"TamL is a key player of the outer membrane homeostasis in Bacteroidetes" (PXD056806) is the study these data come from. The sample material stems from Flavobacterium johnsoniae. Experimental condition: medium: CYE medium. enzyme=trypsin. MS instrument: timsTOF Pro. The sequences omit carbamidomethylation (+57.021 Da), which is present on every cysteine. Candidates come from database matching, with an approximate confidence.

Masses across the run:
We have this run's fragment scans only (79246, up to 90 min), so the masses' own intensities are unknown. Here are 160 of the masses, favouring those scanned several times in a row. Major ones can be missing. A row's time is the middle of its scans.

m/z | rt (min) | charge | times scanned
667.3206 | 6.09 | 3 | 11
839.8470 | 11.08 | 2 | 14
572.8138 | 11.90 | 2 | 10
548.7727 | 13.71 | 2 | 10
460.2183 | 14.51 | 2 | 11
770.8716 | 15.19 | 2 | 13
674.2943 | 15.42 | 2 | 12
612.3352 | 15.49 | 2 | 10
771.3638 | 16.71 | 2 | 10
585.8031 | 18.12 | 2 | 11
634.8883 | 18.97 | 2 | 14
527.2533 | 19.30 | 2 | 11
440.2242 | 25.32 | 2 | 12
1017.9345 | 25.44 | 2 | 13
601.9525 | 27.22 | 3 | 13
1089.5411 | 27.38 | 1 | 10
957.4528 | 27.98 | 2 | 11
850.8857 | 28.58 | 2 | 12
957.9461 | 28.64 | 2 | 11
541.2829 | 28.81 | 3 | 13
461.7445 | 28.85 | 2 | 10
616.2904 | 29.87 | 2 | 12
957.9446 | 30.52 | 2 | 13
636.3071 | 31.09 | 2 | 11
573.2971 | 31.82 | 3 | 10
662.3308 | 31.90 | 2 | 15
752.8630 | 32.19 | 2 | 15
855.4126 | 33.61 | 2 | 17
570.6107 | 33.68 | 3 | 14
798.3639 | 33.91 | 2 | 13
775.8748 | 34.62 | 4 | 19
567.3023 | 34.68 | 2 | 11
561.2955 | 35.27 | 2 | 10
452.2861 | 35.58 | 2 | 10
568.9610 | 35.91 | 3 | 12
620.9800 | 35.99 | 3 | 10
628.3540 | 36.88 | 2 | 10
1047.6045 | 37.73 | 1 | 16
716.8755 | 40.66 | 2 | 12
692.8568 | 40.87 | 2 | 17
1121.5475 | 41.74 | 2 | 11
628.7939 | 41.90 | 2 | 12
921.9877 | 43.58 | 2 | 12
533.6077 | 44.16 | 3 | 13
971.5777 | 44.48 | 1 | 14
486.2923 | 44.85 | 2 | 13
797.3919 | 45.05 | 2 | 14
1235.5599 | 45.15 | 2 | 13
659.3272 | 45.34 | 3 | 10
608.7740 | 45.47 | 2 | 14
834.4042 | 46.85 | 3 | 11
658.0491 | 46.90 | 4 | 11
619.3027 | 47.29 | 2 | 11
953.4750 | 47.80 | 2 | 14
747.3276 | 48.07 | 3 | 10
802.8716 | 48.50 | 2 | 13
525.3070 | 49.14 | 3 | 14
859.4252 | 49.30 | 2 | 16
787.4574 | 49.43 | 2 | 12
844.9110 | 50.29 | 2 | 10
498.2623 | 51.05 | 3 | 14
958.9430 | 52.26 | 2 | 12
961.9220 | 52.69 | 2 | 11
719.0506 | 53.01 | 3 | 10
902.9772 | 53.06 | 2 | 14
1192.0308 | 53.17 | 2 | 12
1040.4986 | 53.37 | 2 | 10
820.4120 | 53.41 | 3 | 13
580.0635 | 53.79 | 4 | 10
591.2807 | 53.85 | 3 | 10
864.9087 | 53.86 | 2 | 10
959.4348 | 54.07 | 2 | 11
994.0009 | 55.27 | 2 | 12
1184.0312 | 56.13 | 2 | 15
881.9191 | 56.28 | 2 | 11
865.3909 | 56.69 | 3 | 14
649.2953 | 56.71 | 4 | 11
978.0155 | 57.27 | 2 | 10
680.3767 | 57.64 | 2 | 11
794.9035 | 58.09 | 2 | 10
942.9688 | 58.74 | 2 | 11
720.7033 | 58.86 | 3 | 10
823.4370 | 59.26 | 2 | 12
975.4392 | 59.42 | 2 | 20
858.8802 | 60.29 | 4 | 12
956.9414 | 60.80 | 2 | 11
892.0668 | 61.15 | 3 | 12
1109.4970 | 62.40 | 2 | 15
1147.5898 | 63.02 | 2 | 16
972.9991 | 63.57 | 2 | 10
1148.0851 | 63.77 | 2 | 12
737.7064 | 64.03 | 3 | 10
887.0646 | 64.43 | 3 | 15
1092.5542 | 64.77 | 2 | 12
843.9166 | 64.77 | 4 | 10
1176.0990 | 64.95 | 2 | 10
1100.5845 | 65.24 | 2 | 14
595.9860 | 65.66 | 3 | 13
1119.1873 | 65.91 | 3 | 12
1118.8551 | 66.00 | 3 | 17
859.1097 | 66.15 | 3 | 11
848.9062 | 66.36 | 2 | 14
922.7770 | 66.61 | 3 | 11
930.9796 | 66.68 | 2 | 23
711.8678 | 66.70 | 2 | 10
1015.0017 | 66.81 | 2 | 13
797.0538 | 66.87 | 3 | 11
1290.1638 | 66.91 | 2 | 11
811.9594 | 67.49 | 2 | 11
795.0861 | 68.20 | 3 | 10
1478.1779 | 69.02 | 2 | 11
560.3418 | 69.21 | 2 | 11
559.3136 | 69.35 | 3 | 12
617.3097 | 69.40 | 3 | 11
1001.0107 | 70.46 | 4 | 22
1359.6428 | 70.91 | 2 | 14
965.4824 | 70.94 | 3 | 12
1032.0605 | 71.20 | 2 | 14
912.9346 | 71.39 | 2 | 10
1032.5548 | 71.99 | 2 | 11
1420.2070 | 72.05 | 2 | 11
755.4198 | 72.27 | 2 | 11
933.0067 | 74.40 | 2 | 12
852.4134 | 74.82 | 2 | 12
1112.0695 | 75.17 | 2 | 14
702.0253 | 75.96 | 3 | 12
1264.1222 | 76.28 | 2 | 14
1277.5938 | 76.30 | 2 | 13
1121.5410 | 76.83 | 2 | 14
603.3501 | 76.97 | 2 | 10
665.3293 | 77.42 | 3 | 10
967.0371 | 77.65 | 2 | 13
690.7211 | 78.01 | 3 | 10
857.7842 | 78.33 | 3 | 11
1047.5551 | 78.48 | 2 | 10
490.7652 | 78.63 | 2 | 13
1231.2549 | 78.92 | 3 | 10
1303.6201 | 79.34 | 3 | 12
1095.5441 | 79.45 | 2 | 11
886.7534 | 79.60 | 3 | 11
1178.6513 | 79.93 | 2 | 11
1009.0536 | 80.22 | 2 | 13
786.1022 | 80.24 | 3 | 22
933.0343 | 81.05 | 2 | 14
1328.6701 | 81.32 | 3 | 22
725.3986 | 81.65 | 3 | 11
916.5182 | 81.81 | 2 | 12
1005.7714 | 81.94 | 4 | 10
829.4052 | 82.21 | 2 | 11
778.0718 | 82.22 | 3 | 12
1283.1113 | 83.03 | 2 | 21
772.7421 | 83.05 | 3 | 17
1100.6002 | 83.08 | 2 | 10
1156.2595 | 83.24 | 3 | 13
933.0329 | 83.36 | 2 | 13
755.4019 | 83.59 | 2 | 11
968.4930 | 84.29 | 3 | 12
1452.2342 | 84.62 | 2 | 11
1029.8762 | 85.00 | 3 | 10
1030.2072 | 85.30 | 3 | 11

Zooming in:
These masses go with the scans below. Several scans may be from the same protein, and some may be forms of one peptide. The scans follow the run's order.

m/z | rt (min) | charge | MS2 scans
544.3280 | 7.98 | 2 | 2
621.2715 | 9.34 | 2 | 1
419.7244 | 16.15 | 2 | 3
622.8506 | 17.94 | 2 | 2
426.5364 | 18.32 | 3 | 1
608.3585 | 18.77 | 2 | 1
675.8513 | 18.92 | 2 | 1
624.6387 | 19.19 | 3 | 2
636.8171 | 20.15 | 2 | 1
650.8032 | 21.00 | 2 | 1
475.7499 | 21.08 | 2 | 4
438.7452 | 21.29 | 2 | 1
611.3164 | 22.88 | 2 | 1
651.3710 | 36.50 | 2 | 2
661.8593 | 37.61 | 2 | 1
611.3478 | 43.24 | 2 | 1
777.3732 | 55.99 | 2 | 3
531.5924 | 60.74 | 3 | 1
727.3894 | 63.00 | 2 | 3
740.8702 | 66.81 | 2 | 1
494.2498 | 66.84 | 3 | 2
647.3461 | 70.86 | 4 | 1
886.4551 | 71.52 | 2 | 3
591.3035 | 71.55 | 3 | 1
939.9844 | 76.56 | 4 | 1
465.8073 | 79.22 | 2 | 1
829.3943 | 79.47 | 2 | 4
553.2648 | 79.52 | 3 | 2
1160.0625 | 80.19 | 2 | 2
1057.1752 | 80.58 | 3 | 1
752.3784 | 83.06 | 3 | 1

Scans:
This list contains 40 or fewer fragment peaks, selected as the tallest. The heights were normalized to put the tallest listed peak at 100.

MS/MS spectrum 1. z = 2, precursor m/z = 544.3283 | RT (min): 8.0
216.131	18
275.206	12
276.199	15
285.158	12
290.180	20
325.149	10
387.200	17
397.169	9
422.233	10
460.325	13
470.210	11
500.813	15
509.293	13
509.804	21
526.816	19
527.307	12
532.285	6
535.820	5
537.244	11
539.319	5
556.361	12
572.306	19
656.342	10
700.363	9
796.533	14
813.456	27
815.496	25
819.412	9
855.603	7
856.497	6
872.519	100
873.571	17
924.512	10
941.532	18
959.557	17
Peak labels:
275.206  y2
815.496  y7
872.519  y8
500.813  y9++
216.131  b2
387.200  b4
700.363  b7
813.456  b8
941.532  b9
924.512  b9-NH3
535.820  p-NH3++
285.158  int(GNI)
Best candidate: SKGNIEALKK
Confidence: 99%
Source protein: WGR domain protein (Fjoh_4733, A5FAP3)

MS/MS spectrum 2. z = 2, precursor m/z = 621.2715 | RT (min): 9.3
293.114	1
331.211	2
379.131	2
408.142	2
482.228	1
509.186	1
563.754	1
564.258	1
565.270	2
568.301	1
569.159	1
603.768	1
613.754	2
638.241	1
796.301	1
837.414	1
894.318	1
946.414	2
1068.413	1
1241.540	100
Peak labels:
482.228  y8++
563.754  y9++
408.142  b3
509.186  b4
638.241  b5
796.301  b7
946.414  y8-NH3
1241.540  p
564.258  y9++ iso1
Best candidate: DYETEASDRR
Confidence: 90%
Source protein: Candidate beta-glycosidase Glycoside hydrolase family 3 (Fjoh_0775, A5FLV3)

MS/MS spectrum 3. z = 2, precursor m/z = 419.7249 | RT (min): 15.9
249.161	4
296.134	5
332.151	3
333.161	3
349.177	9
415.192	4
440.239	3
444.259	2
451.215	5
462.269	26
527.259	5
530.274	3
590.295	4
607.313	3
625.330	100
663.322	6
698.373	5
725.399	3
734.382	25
Peak labels:
349.177  y3
462.269  y4
625.330  y5
332.151  y3-NH3
444.259  y4-H2O
607.313  y5-H2O
Best candidate: NVYLSSR
Confidence: 99%
Source protein: Large ribosomal subunit protein uL4 (rplD, A5FMY0)

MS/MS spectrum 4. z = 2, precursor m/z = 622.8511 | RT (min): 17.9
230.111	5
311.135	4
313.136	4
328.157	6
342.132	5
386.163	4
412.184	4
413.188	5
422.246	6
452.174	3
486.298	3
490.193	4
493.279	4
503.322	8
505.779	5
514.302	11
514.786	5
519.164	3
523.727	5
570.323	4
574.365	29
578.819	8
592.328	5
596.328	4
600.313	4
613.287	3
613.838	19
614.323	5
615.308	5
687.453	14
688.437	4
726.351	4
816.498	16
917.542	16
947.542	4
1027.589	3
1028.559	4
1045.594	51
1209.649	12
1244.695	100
Peak labels:
503.322  y4
574.365  y5
687.453  y6
816.498  y7
917.542  y8
1045.594  y9
328.157  b3
486.298  y4-NH3
1027.589  y9-H2O
1028.559  y9-NH3
514.302  y9-H2O++
514.786  y9-NH3++
578.819  y10-NH3++
311.135  b3-NH3
412.184  b4-NH3
613.838  p-H2O++
1244.695  p
230.111  int(QT)
Best candidate: AQQTEIASLKR
Confidence: 99%
Source protein: Outer membrane protein-like protein (Fjoh_3959, A5FCU8)

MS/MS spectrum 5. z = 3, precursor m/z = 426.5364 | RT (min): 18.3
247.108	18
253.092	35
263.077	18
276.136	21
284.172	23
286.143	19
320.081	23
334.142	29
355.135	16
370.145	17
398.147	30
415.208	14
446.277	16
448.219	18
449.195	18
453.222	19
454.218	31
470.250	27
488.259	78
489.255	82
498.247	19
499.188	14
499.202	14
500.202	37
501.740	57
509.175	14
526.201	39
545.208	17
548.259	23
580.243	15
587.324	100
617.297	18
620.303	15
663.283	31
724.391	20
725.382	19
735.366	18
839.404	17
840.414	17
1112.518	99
Peak labels:
488.259  y5
587.324  y6
724.391  y7
839.404  y8
501.740  y9++
276.136  b2
1112.518  y10-H2O
840.414  y8 iso1
Best candidate: FQYDHVGQGAR
Confidence: 99%
Source protein: Penicillin-binding protein 1A (mrcA, Q8KRN9)

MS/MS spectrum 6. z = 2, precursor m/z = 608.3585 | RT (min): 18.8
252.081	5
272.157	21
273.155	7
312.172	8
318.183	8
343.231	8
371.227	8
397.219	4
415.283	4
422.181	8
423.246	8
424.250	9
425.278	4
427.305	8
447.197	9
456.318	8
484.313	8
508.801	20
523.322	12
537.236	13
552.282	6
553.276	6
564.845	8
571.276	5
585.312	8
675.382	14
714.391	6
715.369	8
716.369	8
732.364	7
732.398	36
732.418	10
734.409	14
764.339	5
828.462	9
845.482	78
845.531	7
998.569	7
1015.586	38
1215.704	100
Peak labels:
675.382  y6
732.398  y7
845.482  y8
423.246  y8++
1015.586  y10
564.845  y11++
272.157  b3
371.227  b4
484.313  b5
714.391  y7-H2O
715.369  y7-NH3
828.462  y8-NH3
998.569  y10-NH3
523.322  b6-H2O
343.231  a4
456.318  a5
1215.704  p
Best candidate: SIAVIGNNATKK
Confidence: 99%
Source protein: Candidate beta-glycosidase Glycoside hydrolase family 3 (Fjoh_0775, A5FLV3)

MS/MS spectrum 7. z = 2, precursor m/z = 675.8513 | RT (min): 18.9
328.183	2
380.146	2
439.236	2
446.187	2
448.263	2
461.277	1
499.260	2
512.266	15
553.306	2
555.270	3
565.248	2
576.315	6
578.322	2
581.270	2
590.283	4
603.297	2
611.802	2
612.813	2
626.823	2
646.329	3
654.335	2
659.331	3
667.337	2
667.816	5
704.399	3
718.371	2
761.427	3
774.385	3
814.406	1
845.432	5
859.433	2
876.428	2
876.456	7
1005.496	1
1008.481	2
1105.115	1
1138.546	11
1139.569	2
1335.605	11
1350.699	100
Peak labels:
461.277  y4
576.315  y5
704.399  y6
761.427  y7
876.456  y8
512.266  y9++
1138.546  y10
328.183  b3
590.283  b5
859.433  y8-NH3
1005.496  y9-H2O
667.337  p-NH3++
1350.699  p
Best candidate: VLDFN(+0.98)GKDTGRK
Confidence: 99%
Source protein: Large ribosomal subunit protein uL4 (rplD, A5FMY0)

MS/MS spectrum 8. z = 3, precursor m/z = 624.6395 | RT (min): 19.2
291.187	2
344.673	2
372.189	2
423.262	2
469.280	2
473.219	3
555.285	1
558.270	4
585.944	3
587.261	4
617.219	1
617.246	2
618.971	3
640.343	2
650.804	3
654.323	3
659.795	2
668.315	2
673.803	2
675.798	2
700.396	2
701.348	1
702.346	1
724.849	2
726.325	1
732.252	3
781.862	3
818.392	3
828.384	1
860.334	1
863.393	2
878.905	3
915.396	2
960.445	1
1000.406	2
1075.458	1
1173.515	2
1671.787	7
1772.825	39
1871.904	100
Peak labels:
423.262  y3
701.348  y5
960.445  y8
1075.458  y9
650.804  y11++
1671.787  y14
1772.825  y15
700.396  b6
781.862  b14++
863.393  b15++
555.285  b5-NH3
618.971  p-NH3+++
1871.904  p
372.189  int(ENK)
Best candidate: VTENKKPDGSDYDIYK
Confidence: 99%
Source protein: Penicillin-binding protein 1A (mrcA, Q8KRN9)

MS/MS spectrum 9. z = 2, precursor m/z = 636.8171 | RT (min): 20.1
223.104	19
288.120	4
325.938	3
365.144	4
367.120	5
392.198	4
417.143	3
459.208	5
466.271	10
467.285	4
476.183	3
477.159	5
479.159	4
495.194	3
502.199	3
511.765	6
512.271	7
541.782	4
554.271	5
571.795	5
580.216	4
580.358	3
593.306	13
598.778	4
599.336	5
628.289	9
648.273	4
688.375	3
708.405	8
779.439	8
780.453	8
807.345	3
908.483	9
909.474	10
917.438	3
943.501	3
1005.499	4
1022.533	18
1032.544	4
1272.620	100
Peak labels:
466.271  y3
708.405  y5
779.439  y6
908.483  y7
1022.533  y8
511.765  y8++
593.306  y9++
365.144  b3
807.345  b7
1005.499  y8-NH3
476.183  b4-H2O
477.159  b4-NH3
223.104  a2
628.289  p-NH3++
1272.620  p
512.271  y8++ iso1
Best candidate: SYNEAELYKR
Confidence: 99%
Source protein: Outer membrane protein-like protein (Fjoh_3959, A5FCU8)

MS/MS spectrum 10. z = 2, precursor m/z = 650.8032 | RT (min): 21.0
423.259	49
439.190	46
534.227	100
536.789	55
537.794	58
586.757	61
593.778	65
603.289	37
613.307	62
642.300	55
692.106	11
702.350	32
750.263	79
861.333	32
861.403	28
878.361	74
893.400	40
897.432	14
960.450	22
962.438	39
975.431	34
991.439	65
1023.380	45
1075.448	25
Relative to scan 8, the neutral mass is about 571.30 Da lighter. Recurring here: scan 8's y3, y8 and y9.
Peak labels:
423.259  y3
960.450  y8
1075.448  y9
586.757  y10++
878.361  b8
991.439  b9
861.333  b8-NH3
642.300  p-NH3++
Best candidate: KPDGSDYDIYK
Confidence: 99%
Source protein: Penicillin-binding protein 1A (mrcA, Q8KRN9)

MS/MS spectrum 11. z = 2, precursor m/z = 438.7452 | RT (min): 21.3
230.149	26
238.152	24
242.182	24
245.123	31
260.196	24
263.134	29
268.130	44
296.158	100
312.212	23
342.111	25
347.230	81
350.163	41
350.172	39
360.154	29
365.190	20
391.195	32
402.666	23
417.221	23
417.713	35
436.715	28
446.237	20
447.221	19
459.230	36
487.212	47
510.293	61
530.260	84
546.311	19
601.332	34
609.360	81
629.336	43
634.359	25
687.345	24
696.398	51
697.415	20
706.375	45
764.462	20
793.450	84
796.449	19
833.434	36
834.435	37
Peak labels:
347.230  y3
360.154  b3
459.230  b4
530.260  b5
629.336  b6
230.149  y2-H2O
Best candidate: DLMVAVTK
Confidence: 25%
Source protein: Glycosyl hydrolase family 5 (BKM63_08805, A0A1J7BWB6), if the peptide is right

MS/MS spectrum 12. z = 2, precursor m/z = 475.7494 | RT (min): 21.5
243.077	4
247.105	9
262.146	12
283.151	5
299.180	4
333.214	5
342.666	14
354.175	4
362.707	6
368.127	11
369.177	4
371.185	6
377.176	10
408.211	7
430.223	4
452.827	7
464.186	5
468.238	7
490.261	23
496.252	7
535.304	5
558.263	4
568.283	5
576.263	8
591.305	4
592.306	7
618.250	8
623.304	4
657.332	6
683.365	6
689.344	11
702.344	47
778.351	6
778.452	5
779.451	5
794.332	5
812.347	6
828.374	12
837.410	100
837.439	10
Peak labels:
262.146  y2
377.176  y3
490.261  y4
591.305  y5
837.410  y7
689.344  b6
Best candidate: IYT(-18.01)TIDSR
Confidence: 85%
Source protein: Penicillin-binding protein 1A (mrcA, Q8KRN9)

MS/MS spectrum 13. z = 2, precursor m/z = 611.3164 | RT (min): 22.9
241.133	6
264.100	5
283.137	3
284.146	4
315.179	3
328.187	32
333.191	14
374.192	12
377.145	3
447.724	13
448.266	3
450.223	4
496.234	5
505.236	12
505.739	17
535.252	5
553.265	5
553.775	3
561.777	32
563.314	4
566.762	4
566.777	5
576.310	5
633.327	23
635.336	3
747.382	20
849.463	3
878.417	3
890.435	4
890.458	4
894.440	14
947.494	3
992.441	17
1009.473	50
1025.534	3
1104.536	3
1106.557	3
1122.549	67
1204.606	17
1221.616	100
Compared with scan 7, this peptide measures about 129.07 Da lighter. Recurring here: scan 7's b3. Moved by the same mass, divided by the ion's charge: scan 7's y8 to 747.382 (y7 here), y9++ to 447.724 (y8++ here), y10 to 1009.473 (y9 here).
Peak labels:
333.191  y3
576.310  y5
633.327  y6
747.382  y7
374.192  y7++
894.440  y8
447.724  y8++
1009.473  y9
505.236  y9++
1122.549  y10
561.777  y10++
328.187  b3
315.179  y3-H2O
992.441  y9-NH3
496.234  y9-H2O++
1104.536  y10-H2O
553.265  y10-NH3++
1221.616  p
377.145  int(DFN)
Best candidate: VLDFNGKDTGR
Confidence: 99%
Source protein: Large ribosomal subunit protein uL4 (rplD, A5FMY0)

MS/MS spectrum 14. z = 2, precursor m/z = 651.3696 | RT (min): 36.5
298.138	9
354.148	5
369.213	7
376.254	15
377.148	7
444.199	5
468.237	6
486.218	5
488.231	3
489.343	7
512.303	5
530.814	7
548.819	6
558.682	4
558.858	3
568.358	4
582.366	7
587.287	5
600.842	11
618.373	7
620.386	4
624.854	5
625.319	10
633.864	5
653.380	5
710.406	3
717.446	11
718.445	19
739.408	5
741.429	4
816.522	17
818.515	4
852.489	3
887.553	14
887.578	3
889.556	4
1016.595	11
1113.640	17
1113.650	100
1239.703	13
Peak labels:
376.254  y3
489.343  y4
618.373  y5
717.446  y6
816.522  y7
887.553  y8
1016.595  y9
1113.650  y10
600.842  y11++
486.218  b5
548.819  y10-NH3++
298.138  int(PEA)
625.319  int(PEAVVE)
Best candidate: TSPEAVVELTKK
Confidence: 99%
Source protein: Penicillin-binding protein 1A (mrcA, Q8KRN9)

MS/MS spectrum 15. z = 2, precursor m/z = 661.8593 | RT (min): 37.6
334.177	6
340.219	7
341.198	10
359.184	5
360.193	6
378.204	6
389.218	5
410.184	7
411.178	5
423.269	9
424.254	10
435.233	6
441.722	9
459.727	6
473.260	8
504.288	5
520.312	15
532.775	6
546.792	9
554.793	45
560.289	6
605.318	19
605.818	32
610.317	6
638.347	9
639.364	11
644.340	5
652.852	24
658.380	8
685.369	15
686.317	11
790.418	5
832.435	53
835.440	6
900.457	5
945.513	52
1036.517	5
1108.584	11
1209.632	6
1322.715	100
Peak labels:
423.269  y3
638.347  y5
832.435  y7
945.513  y8
473.260  y8++
1108.584  y9
554.793  y9++
1209.632  y10
605.318  y10++
378.204  b3
685.369  b6
900.457  b8
360.193  b3-H2O
334.177  b6-H2O++
441.722  b8-H2O++
652.852  p-H2O++
1322.715  p
Best candidate: LTYLGHSQYLK
Confidence: 99%
Source protein: Hypothetical lipoprotein, peptidase family M48, Ste24p (Fjoh_2747, A5FGA1)

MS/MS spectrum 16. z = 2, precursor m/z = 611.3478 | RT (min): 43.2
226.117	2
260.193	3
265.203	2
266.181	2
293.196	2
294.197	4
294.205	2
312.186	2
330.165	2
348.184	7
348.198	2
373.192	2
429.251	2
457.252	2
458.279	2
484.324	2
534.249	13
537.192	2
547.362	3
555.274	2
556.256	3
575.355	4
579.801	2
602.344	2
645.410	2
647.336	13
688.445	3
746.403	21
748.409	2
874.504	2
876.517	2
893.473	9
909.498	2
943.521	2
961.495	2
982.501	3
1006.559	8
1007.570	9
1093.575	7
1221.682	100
Peak labels:
348.184  y3
534.249  y5
647.336  y6
746.403  y7
893.473  y8
1006.559  y9
1093.575  y10
575.355  b5
688.445  b6
874.504  b8
458.279  b4-H2O
943.521  b9-H2O
547.362  a5
602.344  p-H2O++
1221.682  p
1007.570  y9 iso1
Best candidate: KSLFVLGESNK
Confidence: 99%
Source protein: Large ribosomal subunit protein uL4 (rplD, A5FMY0)

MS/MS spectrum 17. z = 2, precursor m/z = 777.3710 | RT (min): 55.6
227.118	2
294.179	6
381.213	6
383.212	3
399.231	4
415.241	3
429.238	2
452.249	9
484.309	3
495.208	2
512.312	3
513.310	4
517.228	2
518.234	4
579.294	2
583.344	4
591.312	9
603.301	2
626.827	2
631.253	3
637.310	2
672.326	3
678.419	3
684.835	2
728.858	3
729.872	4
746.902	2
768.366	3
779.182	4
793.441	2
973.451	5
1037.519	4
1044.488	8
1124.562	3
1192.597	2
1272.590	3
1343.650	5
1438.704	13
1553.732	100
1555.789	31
Peak labels:
294.179  y2
381.213  y3
452.249  y4
678.419  y6
793.441  y7
1037.519  y9
1124.562  y10
626.827  y11++
1438.704  y13
517.228  b5
495.208  b9++
768.366  p-H2O++
1553.732  p
Best candidate: DADKSEDDIIASFK
Confidence: 99%
Source protein: Penicillin-binding protein 1A (mrcA, Q8KRN9)

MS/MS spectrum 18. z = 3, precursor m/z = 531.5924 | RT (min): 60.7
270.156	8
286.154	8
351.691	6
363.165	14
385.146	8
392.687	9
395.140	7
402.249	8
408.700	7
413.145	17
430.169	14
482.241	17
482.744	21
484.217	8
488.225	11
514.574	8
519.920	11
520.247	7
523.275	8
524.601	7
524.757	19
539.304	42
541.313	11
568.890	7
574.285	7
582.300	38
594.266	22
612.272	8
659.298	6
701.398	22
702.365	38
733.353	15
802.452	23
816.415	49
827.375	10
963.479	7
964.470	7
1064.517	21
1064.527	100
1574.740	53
Peak labels:
402.249  y3
539.304  y4
270.156  y4++
702.365  y5
351.691  y5++
816.415  y6
963.479  y7
482.241  y7++
1064.527  y8
582.300  y9++
430.169  b3
413.145  b3-NH3
612.272  b5-H2O
286.154  int(WV)
363.165  int(TFN)
Best candidate: QDWVTFNYHNLR
Confidence: 99%
Source protein: WGR domain protein (Fjoh_4733, A5FAP3)

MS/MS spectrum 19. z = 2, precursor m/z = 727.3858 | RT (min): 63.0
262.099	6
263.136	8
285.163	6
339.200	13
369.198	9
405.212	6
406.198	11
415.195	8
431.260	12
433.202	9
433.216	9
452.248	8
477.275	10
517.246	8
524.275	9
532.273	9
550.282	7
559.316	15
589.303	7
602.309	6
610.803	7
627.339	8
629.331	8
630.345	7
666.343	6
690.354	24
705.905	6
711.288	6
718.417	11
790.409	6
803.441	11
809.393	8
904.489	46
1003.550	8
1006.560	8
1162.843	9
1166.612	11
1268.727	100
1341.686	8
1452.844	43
Peak labels:
431.260  y4
559.316  y5
690.354  y6
803.441  y7
904.489  y8
1003.550  y9
1166.612  y10
627.339  y11++
550.282  b5
433.202  b4-H2O
532.273  b5-H2O
Best candidate: LSSYVTLMQGNIK
Confidence: 99%
Source protein: WGR domain protein (Fjoh_4733, A5FAP3)

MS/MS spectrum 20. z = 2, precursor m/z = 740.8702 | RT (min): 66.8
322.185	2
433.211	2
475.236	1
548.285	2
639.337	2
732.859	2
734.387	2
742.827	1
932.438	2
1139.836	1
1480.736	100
Peak labels:
322.185  y2
548.285  y4
475.236  y7++
433.211  b4
932.438  y7-NH3
1480.736  p
Best candidate: GFLDVMNRPEFR
Confidence: 90%
Source protein: WGR domain protein (Fjoh_4733, A5FAP3)

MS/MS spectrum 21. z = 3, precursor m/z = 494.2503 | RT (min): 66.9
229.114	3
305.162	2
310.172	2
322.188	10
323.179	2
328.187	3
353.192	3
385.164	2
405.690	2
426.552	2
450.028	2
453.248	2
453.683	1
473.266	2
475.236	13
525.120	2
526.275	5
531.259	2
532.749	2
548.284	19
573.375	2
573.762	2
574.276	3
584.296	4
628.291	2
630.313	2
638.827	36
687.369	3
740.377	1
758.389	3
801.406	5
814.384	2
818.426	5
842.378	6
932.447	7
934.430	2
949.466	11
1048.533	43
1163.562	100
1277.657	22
Same neutral mass as scan 20, at another charge and at about the same time. The peaks in common include scan 20's y2, y4 and y7++.
Peak labels:
322.188  y2
548.284  y4
818.426  y6
949.466  y7
475.236  y7++
1048.533  y8
1163.562  y9
638.827  y10++
305.162  y2-NH3
531.259  y4-NH3
801.406  y6-NH3
932.447  y7-NH3
630.313  y10-NH3++
328.187  int(LDV)
Best candidate: GFLDVMNRPEFR
Confidence: 99%
Source protein: WGR domain protein (Fjoh_4733, A5FAP3)

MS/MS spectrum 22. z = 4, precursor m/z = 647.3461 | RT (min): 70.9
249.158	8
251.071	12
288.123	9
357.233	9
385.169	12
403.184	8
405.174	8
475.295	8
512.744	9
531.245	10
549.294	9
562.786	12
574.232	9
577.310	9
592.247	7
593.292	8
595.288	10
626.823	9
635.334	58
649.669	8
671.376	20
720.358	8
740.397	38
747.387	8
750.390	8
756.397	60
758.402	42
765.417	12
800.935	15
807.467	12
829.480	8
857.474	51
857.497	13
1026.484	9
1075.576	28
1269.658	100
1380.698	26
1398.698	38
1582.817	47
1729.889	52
Peak labels:
807.467  y7
1269.658  y11
635.334  y11++
1398.698  y12
756.397  y13++
1582.817  y14
1729.889  y15
577.310  y15+++
671.376  b6
758.402  b7
857.474  b8
1075.576  b10
626.823  y11-NH3++
1380.698  y12-H2O
747.387  y13-H2O++
740.397  b7-H2O
829.480  a8
403.184  int(LSDS)
Best candidate: KVQLSDSVFAIEPNNHAVYLDVK
Confidence: 90%
Source protein: Large ribosomal subunit protein uL4 (rplD, A5FMY0)

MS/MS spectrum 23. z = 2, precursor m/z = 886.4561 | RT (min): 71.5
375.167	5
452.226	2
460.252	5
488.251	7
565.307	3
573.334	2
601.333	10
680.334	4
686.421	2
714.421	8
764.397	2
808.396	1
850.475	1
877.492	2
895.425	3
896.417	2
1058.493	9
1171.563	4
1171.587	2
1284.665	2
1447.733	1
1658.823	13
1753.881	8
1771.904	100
Peak labels:
452.226  y3
565.307  y4
680.334  y5
808.396  y6
895.425  y7
1058.493  y8
1171.563  y9
1284.665  y10
1447.733  y11
1658.823  y13
488.251  b4
601.333  b5
714.421  b6
877.492  b7
686.421  a6
1771.904  p
375.167  int(PNY)
764.397  int(PNYLLY)
Best candidate: IPNYLLYSQDIYNR
Confidence: 99%
Source protein: WGR domain protein (Fjoh_4733, A5FAP3)

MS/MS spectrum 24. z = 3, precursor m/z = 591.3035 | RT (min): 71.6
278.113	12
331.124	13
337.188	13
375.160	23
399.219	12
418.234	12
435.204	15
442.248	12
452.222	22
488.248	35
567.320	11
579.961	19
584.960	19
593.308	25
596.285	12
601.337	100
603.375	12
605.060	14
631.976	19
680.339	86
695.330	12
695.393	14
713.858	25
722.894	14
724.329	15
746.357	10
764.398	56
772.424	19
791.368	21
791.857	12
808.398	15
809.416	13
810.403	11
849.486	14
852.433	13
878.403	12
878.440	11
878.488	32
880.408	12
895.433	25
Same neutral mass as scan 23, at another charge and at about the same time. Shared peaks include scan 23's b4, b5, y3, y5, y6 and y7.
Peak labels:
452.222  y3
680.339  y5
808.398  y6
895.433  y7
488.248  b4
601.337  b5
435.204  y3-NH3
791.368  y6-NH3
878.403  y7-NH3
331.124  int(SQD)
764.398  int(PNYLLY)
Best candidate: IPNYLLYSQDIYNR
Confidence: 90%
Source protein: WGR domain protein (Fjoh_4733, A5FAP3)

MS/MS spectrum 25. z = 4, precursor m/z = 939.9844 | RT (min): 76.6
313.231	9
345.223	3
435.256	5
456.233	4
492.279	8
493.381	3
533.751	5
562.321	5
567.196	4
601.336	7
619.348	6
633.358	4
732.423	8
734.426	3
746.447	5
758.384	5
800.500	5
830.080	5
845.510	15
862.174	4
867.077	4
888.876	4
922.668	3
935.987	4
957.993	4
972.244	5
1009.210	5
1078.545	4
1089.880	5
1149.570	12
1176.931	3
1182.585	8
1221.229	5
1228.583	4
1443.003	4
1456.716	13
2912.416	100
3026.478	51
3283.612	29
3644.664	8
Peak labels:
1078.545  y21++
2912.416  y28
1456.716  y28++
862.174  y33++++
562.321  b5
619.348  b6
732.423  b7
845.510  b8
601.336  b6-H2O
Best candidate: IVVYSGILPVTQDESGLATVMGHEVSHALANHGAQR
Confidence: 60%
Source protein: Hypothetical lipoprotein, peptidase family M48, Ste24p (Fjoh_2747, A5FGA1), if the peptide is right

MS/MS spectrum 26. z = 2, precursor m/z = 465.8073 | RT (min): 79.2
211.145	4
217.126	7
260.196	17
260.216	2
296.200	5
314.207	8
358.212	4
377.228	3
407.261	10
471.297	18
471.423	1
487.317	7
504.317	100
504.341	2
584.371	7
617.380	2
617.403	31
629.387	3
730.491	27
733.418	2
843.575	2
Peak labels:
260.196  y2
407.261  y3
504.317  y4
617.403  y5
730.491  y6
843.575  y7
314.207  b3
296.200  b3-H2O
211.145  int(LP)
358.212  int(LPF)
471.297  int(LLPF)
Best candidate: SLLLPFLK
Confidence: 99%
Source protein: WGR domain protein (Fjoh_4733, A5FAP3)

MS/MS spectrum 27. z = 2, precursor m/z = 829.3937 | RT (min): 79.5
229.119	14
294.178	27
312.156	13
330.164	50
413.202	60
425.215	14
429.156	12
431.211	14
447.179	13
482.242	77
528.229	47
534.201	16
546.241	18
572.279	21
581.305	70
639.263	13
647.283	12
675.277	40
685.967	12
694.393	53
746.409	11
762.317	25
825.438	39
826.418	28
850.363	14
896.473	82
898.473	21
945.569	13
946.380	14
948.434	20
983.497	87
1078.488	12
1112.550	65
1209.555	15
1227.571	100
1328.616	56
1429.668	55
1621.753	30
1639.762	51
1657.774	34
Peak labels:
294.178  y2
425.215  y3
482.242  y4
581.305  y5
694.393  y6
825.438  y7
896.473  y8
983.497  y9
1112.550  y10
1227.571  y11
1328.616  y12
1429.668  y13
229.119  b2
330.164  b3
431.211  b4
546.241  b5
675.277  b6
762.317  b7
1209.555  y11-H2O
312.156  b3-H2O
413.202  b4-H2O
528.229  b5-H2O
946.380  b9-H2O
647.283  a6
1657.774  p
Best candidate: DLTTDESAMLVGMFK
Confidence: 99%
Source protein: Penicillin-binding protein 1A (mrcA, Q8KRN9)

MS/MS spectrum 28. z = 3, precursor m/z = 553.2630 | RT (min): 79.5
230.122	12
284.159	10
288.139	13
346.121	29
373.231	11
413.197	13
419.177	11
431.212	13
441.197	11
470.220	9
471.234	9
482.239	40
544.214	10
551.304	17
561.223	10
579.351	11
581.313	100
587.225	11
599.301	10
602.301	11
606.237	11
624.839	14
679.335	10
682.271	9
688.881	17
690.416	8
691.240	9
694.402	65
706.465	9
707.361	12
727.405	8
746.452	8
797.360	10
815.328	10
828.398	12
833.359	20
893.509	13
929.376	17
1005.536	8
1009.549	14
The same neutral mass as scan 27, in a different charge state and at about the same time. Shared peaks include scan 27's b4, y4, y5 and y6.
Peak labels:
482.239  y4
581.313  y5
694.402  y6
431.212  b4
833.359  b8
413.197  b4-H2O
815.328  b8-H2O
288.139  int(VGM)
Best candidate: DLTTDESAMLVGMFK
Confidence: 90%
Source protein: Penicillin-binding protein 1A (mrcA, Q8KRN9)

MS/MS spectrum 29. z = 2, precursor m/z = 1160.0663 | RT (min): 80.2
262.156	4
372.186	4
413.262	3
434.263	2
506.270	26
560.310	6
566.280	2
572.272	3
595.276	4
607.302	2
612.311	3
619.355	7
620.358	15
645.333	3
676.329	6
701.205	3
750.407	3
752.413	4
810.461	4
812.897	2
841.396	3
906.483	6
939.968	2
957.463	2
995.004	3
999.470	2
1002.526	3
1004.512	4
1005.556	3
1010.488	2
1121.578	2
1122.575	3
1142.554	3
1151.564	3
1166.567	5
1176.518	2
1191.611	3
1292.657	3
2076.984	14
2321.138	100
Peak labels:
506.270  y4
619.355  y5
906.483  y8
1005.556  y9
1292.657  y12
2076.984  y19
676.329  b6
372.186  b3-H2O
Best candidate: EIFSQAYGMGTEVGVMLPFSR
Confidence: 90%
Source protein: Hypothetical lipoprotein, peptidase family M48, Ste24p (Fjoh_2747, A5FGA1)

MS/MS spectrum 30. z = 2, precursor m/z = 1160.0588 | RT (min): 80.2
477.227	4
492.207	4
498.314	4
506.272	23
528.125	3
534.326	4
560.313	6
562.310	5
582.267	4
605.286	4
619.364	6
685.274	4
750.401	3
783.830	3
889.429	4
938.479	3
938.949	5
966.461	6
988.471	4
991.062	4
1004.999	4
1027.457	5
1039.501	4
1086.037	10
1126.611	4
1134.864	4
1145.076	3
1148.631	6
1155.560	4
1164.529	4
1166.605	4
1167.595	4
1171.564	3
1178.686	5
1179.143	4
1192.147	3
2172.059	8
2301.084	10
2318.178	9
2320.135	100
Peak labels:
506.272  y4
619.364  y5
750.401  y6
477.227  b4
605.286  b5
1027.457  b9
2172.059  y20-H2O
Best candidate: EIFSQAYGMGTEVGVMLPFSR
Confidence: 90%
Source protein: Hypothetical lipoprotein, peptidase family M48, Ste24p (Fjoh_2747, A5FGA1)

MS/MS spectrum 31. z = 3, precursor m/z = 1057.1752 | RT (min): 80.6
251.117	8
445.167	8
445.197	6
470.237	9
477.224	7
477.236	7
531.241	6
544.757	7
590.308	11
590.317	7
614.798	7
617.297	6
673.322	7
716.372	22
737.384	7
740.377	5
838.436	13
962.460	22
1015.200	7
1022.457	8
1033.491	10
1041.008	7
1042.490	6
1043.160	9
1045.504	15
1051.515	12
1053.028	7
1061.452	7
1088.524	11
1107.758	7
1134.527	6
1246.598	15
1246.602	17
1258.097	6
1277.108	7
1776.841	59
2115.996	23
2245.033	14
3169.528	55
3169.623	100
Peak labels:
477.236  y4
590.317  y5
737.384  y6
838.436  y7
1088.524  y9
544.757  y9++
1776.841  y15
962.460  y16++
1277.108  y22++
470.237  b4
617.297  b5
716.372  b6
1246.602  b11
2245.033  b19
1051.515  p-NH3+++
Best candidate: QNLNFVSNSELFPTSFQQYSTFLSENK
Confidence: 90%
Source protein: Hypothetical lipoprotein, peptidase family M48, Ste24p (Fjoh_2747, A5FGA1)

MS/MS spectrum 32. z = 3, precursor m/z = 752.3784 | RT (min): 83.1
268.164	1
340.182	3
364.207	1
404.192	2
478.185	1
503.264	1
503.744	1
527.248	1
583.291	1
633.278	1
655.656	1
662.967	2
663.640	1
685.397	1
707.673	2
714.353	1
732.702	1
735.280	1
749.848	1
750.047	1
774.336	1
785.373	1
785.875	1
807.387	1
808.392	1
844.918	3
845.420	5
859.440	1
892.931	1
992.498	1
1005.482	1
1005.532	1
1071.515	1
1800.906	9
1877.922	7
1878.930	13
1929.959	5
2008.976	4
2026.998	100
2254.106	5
Peak labels:
807.387  y6
404.192  y6++
1800.906  y14
1929.959  y15
2026.998  y16
2008.976  y16-H2O
1005.482  y16-NH3++
Best candidate: DIPELFNYETILHNSFFR
Confidence: 60%
Source protein: WGR domain protein (Fjoh_4733, A5FAP3), if the peptide is right

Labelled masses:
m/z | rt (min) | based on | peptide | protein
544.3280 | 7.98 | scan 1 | SKGNIEALKK | WGR domain protein (A5FAP3)
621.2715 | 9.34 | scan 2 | DYETEASDRR | Candidate beta-glycosidase Glycoside hydrolase family 3 (A5FLV3)
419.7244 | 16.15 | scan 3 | NVYLSSR | rplD
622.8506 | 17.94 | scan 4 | AQQTEIASLKR | Outer membrane protein-like protein (A5FCU8)
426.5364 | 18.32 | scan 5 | FQYDHVGQGAR | mrcA
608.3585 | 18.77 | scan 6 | SIAVIGNNATKK | Candidate beta-glycosidase Glycoside hydrolase family 3 (A5FLV3)
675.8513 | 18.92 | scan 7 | VLDFN(+0.98)GKDTGRK | rplD
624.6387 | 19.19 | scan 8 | VTENKKPDGSDYDIYK | mrcA
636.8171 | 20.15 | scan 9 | SYNEAELYKR | Outer membrane protein-like protein (A5FCU8)
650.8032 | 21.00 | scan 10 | KPDGSDYDIYK | mrcA
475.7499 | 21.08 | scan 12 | IYT(-18.01)TIDSR | mrcA
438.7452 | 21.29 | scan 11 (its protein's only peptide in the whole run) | DLMVAVTK (only a guess) | Glycosyl hydrolase family 5 (A0A1J7BWB6), if the peptide is right (rests on one peptide)
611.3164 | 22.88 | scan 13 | VLDFNGKDTGR | rplD
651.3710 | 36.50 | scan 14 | TSPEAVVELTKK | mrcA
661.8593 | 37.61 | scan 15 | LTYLGHSQYLK | Hypothetical lipoprotein, peptidase family M48, Ste24p (A5FGA1)
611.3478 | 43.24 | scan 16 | KSLFVLGESNK | rplD
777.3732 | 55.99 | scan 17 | DADKSEDDIIASFK | mrcA
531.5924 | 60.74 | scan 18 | QDWVTFNYHNLR | WGR domain protein (A5FAP3)
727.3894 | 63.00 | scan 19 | LSSYVTLMQGNIK | WGR domain protein (A5FAP3)
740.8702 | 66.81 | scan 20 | GFLDVMNRPEFR | WGR domain protein (A5FAP3)
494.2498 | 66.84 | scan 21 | GFLDVMNRPEFR | WGR domain protein (A5FAP3)
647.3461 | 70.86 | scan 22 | KVQLSDSVFAIEPNNHAVYLDVK | rplD
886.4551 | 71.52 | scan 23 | IPNYLLYSQDIYNR | WGR domain protein (A5FAP3)
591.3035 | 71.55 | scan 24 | IPNYLLYSQDIYNR | WGR domain protein (A5FAP3)
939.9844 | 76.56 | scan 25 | IVVYSGILPVTQDESGLATVMGHEVSHALANHGAQR (uncertain) | Hypothetical lipoprotein, peptidase family M48, Ste24p (A5FGA1), if the peptide is right
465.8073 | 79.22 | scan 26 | SLLLPFLK | WGR domain protein (A5FAP3)
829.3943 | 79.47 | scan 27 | DLTTDESAMLVGMFK | mrcA
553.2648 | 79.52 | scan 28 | DLTTDESAMLVGMFK | mrcA
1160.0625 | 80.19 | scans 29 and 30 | EIFSQAYGMGTEVGVMLPFSR | Hypothetical lipoprotein, peptidase family M48, Ste24p (A5FGA1)
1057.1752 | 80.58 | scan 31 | QNLNFVSNSELFPTSFQQYSTFLSENK | Hypothetical lipoprotein, peptidase family M48, Ste24p (A5FGA1)
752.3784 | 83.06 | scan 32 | DIPELFNYETILHNSFFR (uncertain) | WGR domain protein (A5FAP3), if the peptide is right

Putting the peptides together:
- Scans 1, 18, 19, 20, 21, 23, 24 and 26: 6 peptides of WGR domain protein (Fjoh_4733, A5FAP3). These scans cover residues 102-109, 112-121, 219-230, 476-488, 815-828 and 876-887 of its 1030 residues. Scan 32 may belong here too.
- Scans 2 and 6: 2 peptides of Candidate beta-glycosidase Glycoside hydrolase family 3 (Fjoh_0775, A5FLV3). These scans cover residues 388-399 and 490-499 of its 745 residues.
- Scans 3, 7, 13, 16 and 22: 5 peptides of Large ribosomal subunit protein uL4 (rplD, A5FMY0). These scans cover residues 5-38 and 152-169 of its 209 residues.
- Scans 4 and 9: 2 peptides of Outer membrane protein-like protein (Fjoh_3959, A5FCU8). These scans cover residues 189-198 and 393-403 of its 472 residues.
- Scans 5, 8, 10, 12, 14, 17, 27 and 28: 7 peptides of Penicillin-binding protein 1A (mrcA, Q8KRN9). These scans cover residues 206-220, 293-308, 313-320, 379-392, 449-459 and 537-548 of its 768 residues.
- Scans 15, 29, 30 and 31: 3 peptides of Hypothetical lipoprotein, peptidase family M48, Ste24p (Fjoh_2747, A5FGA1). These scans cover residues 26-52, 78-88 and 174-194 of its 269 residues. Scan 25 may belong here too.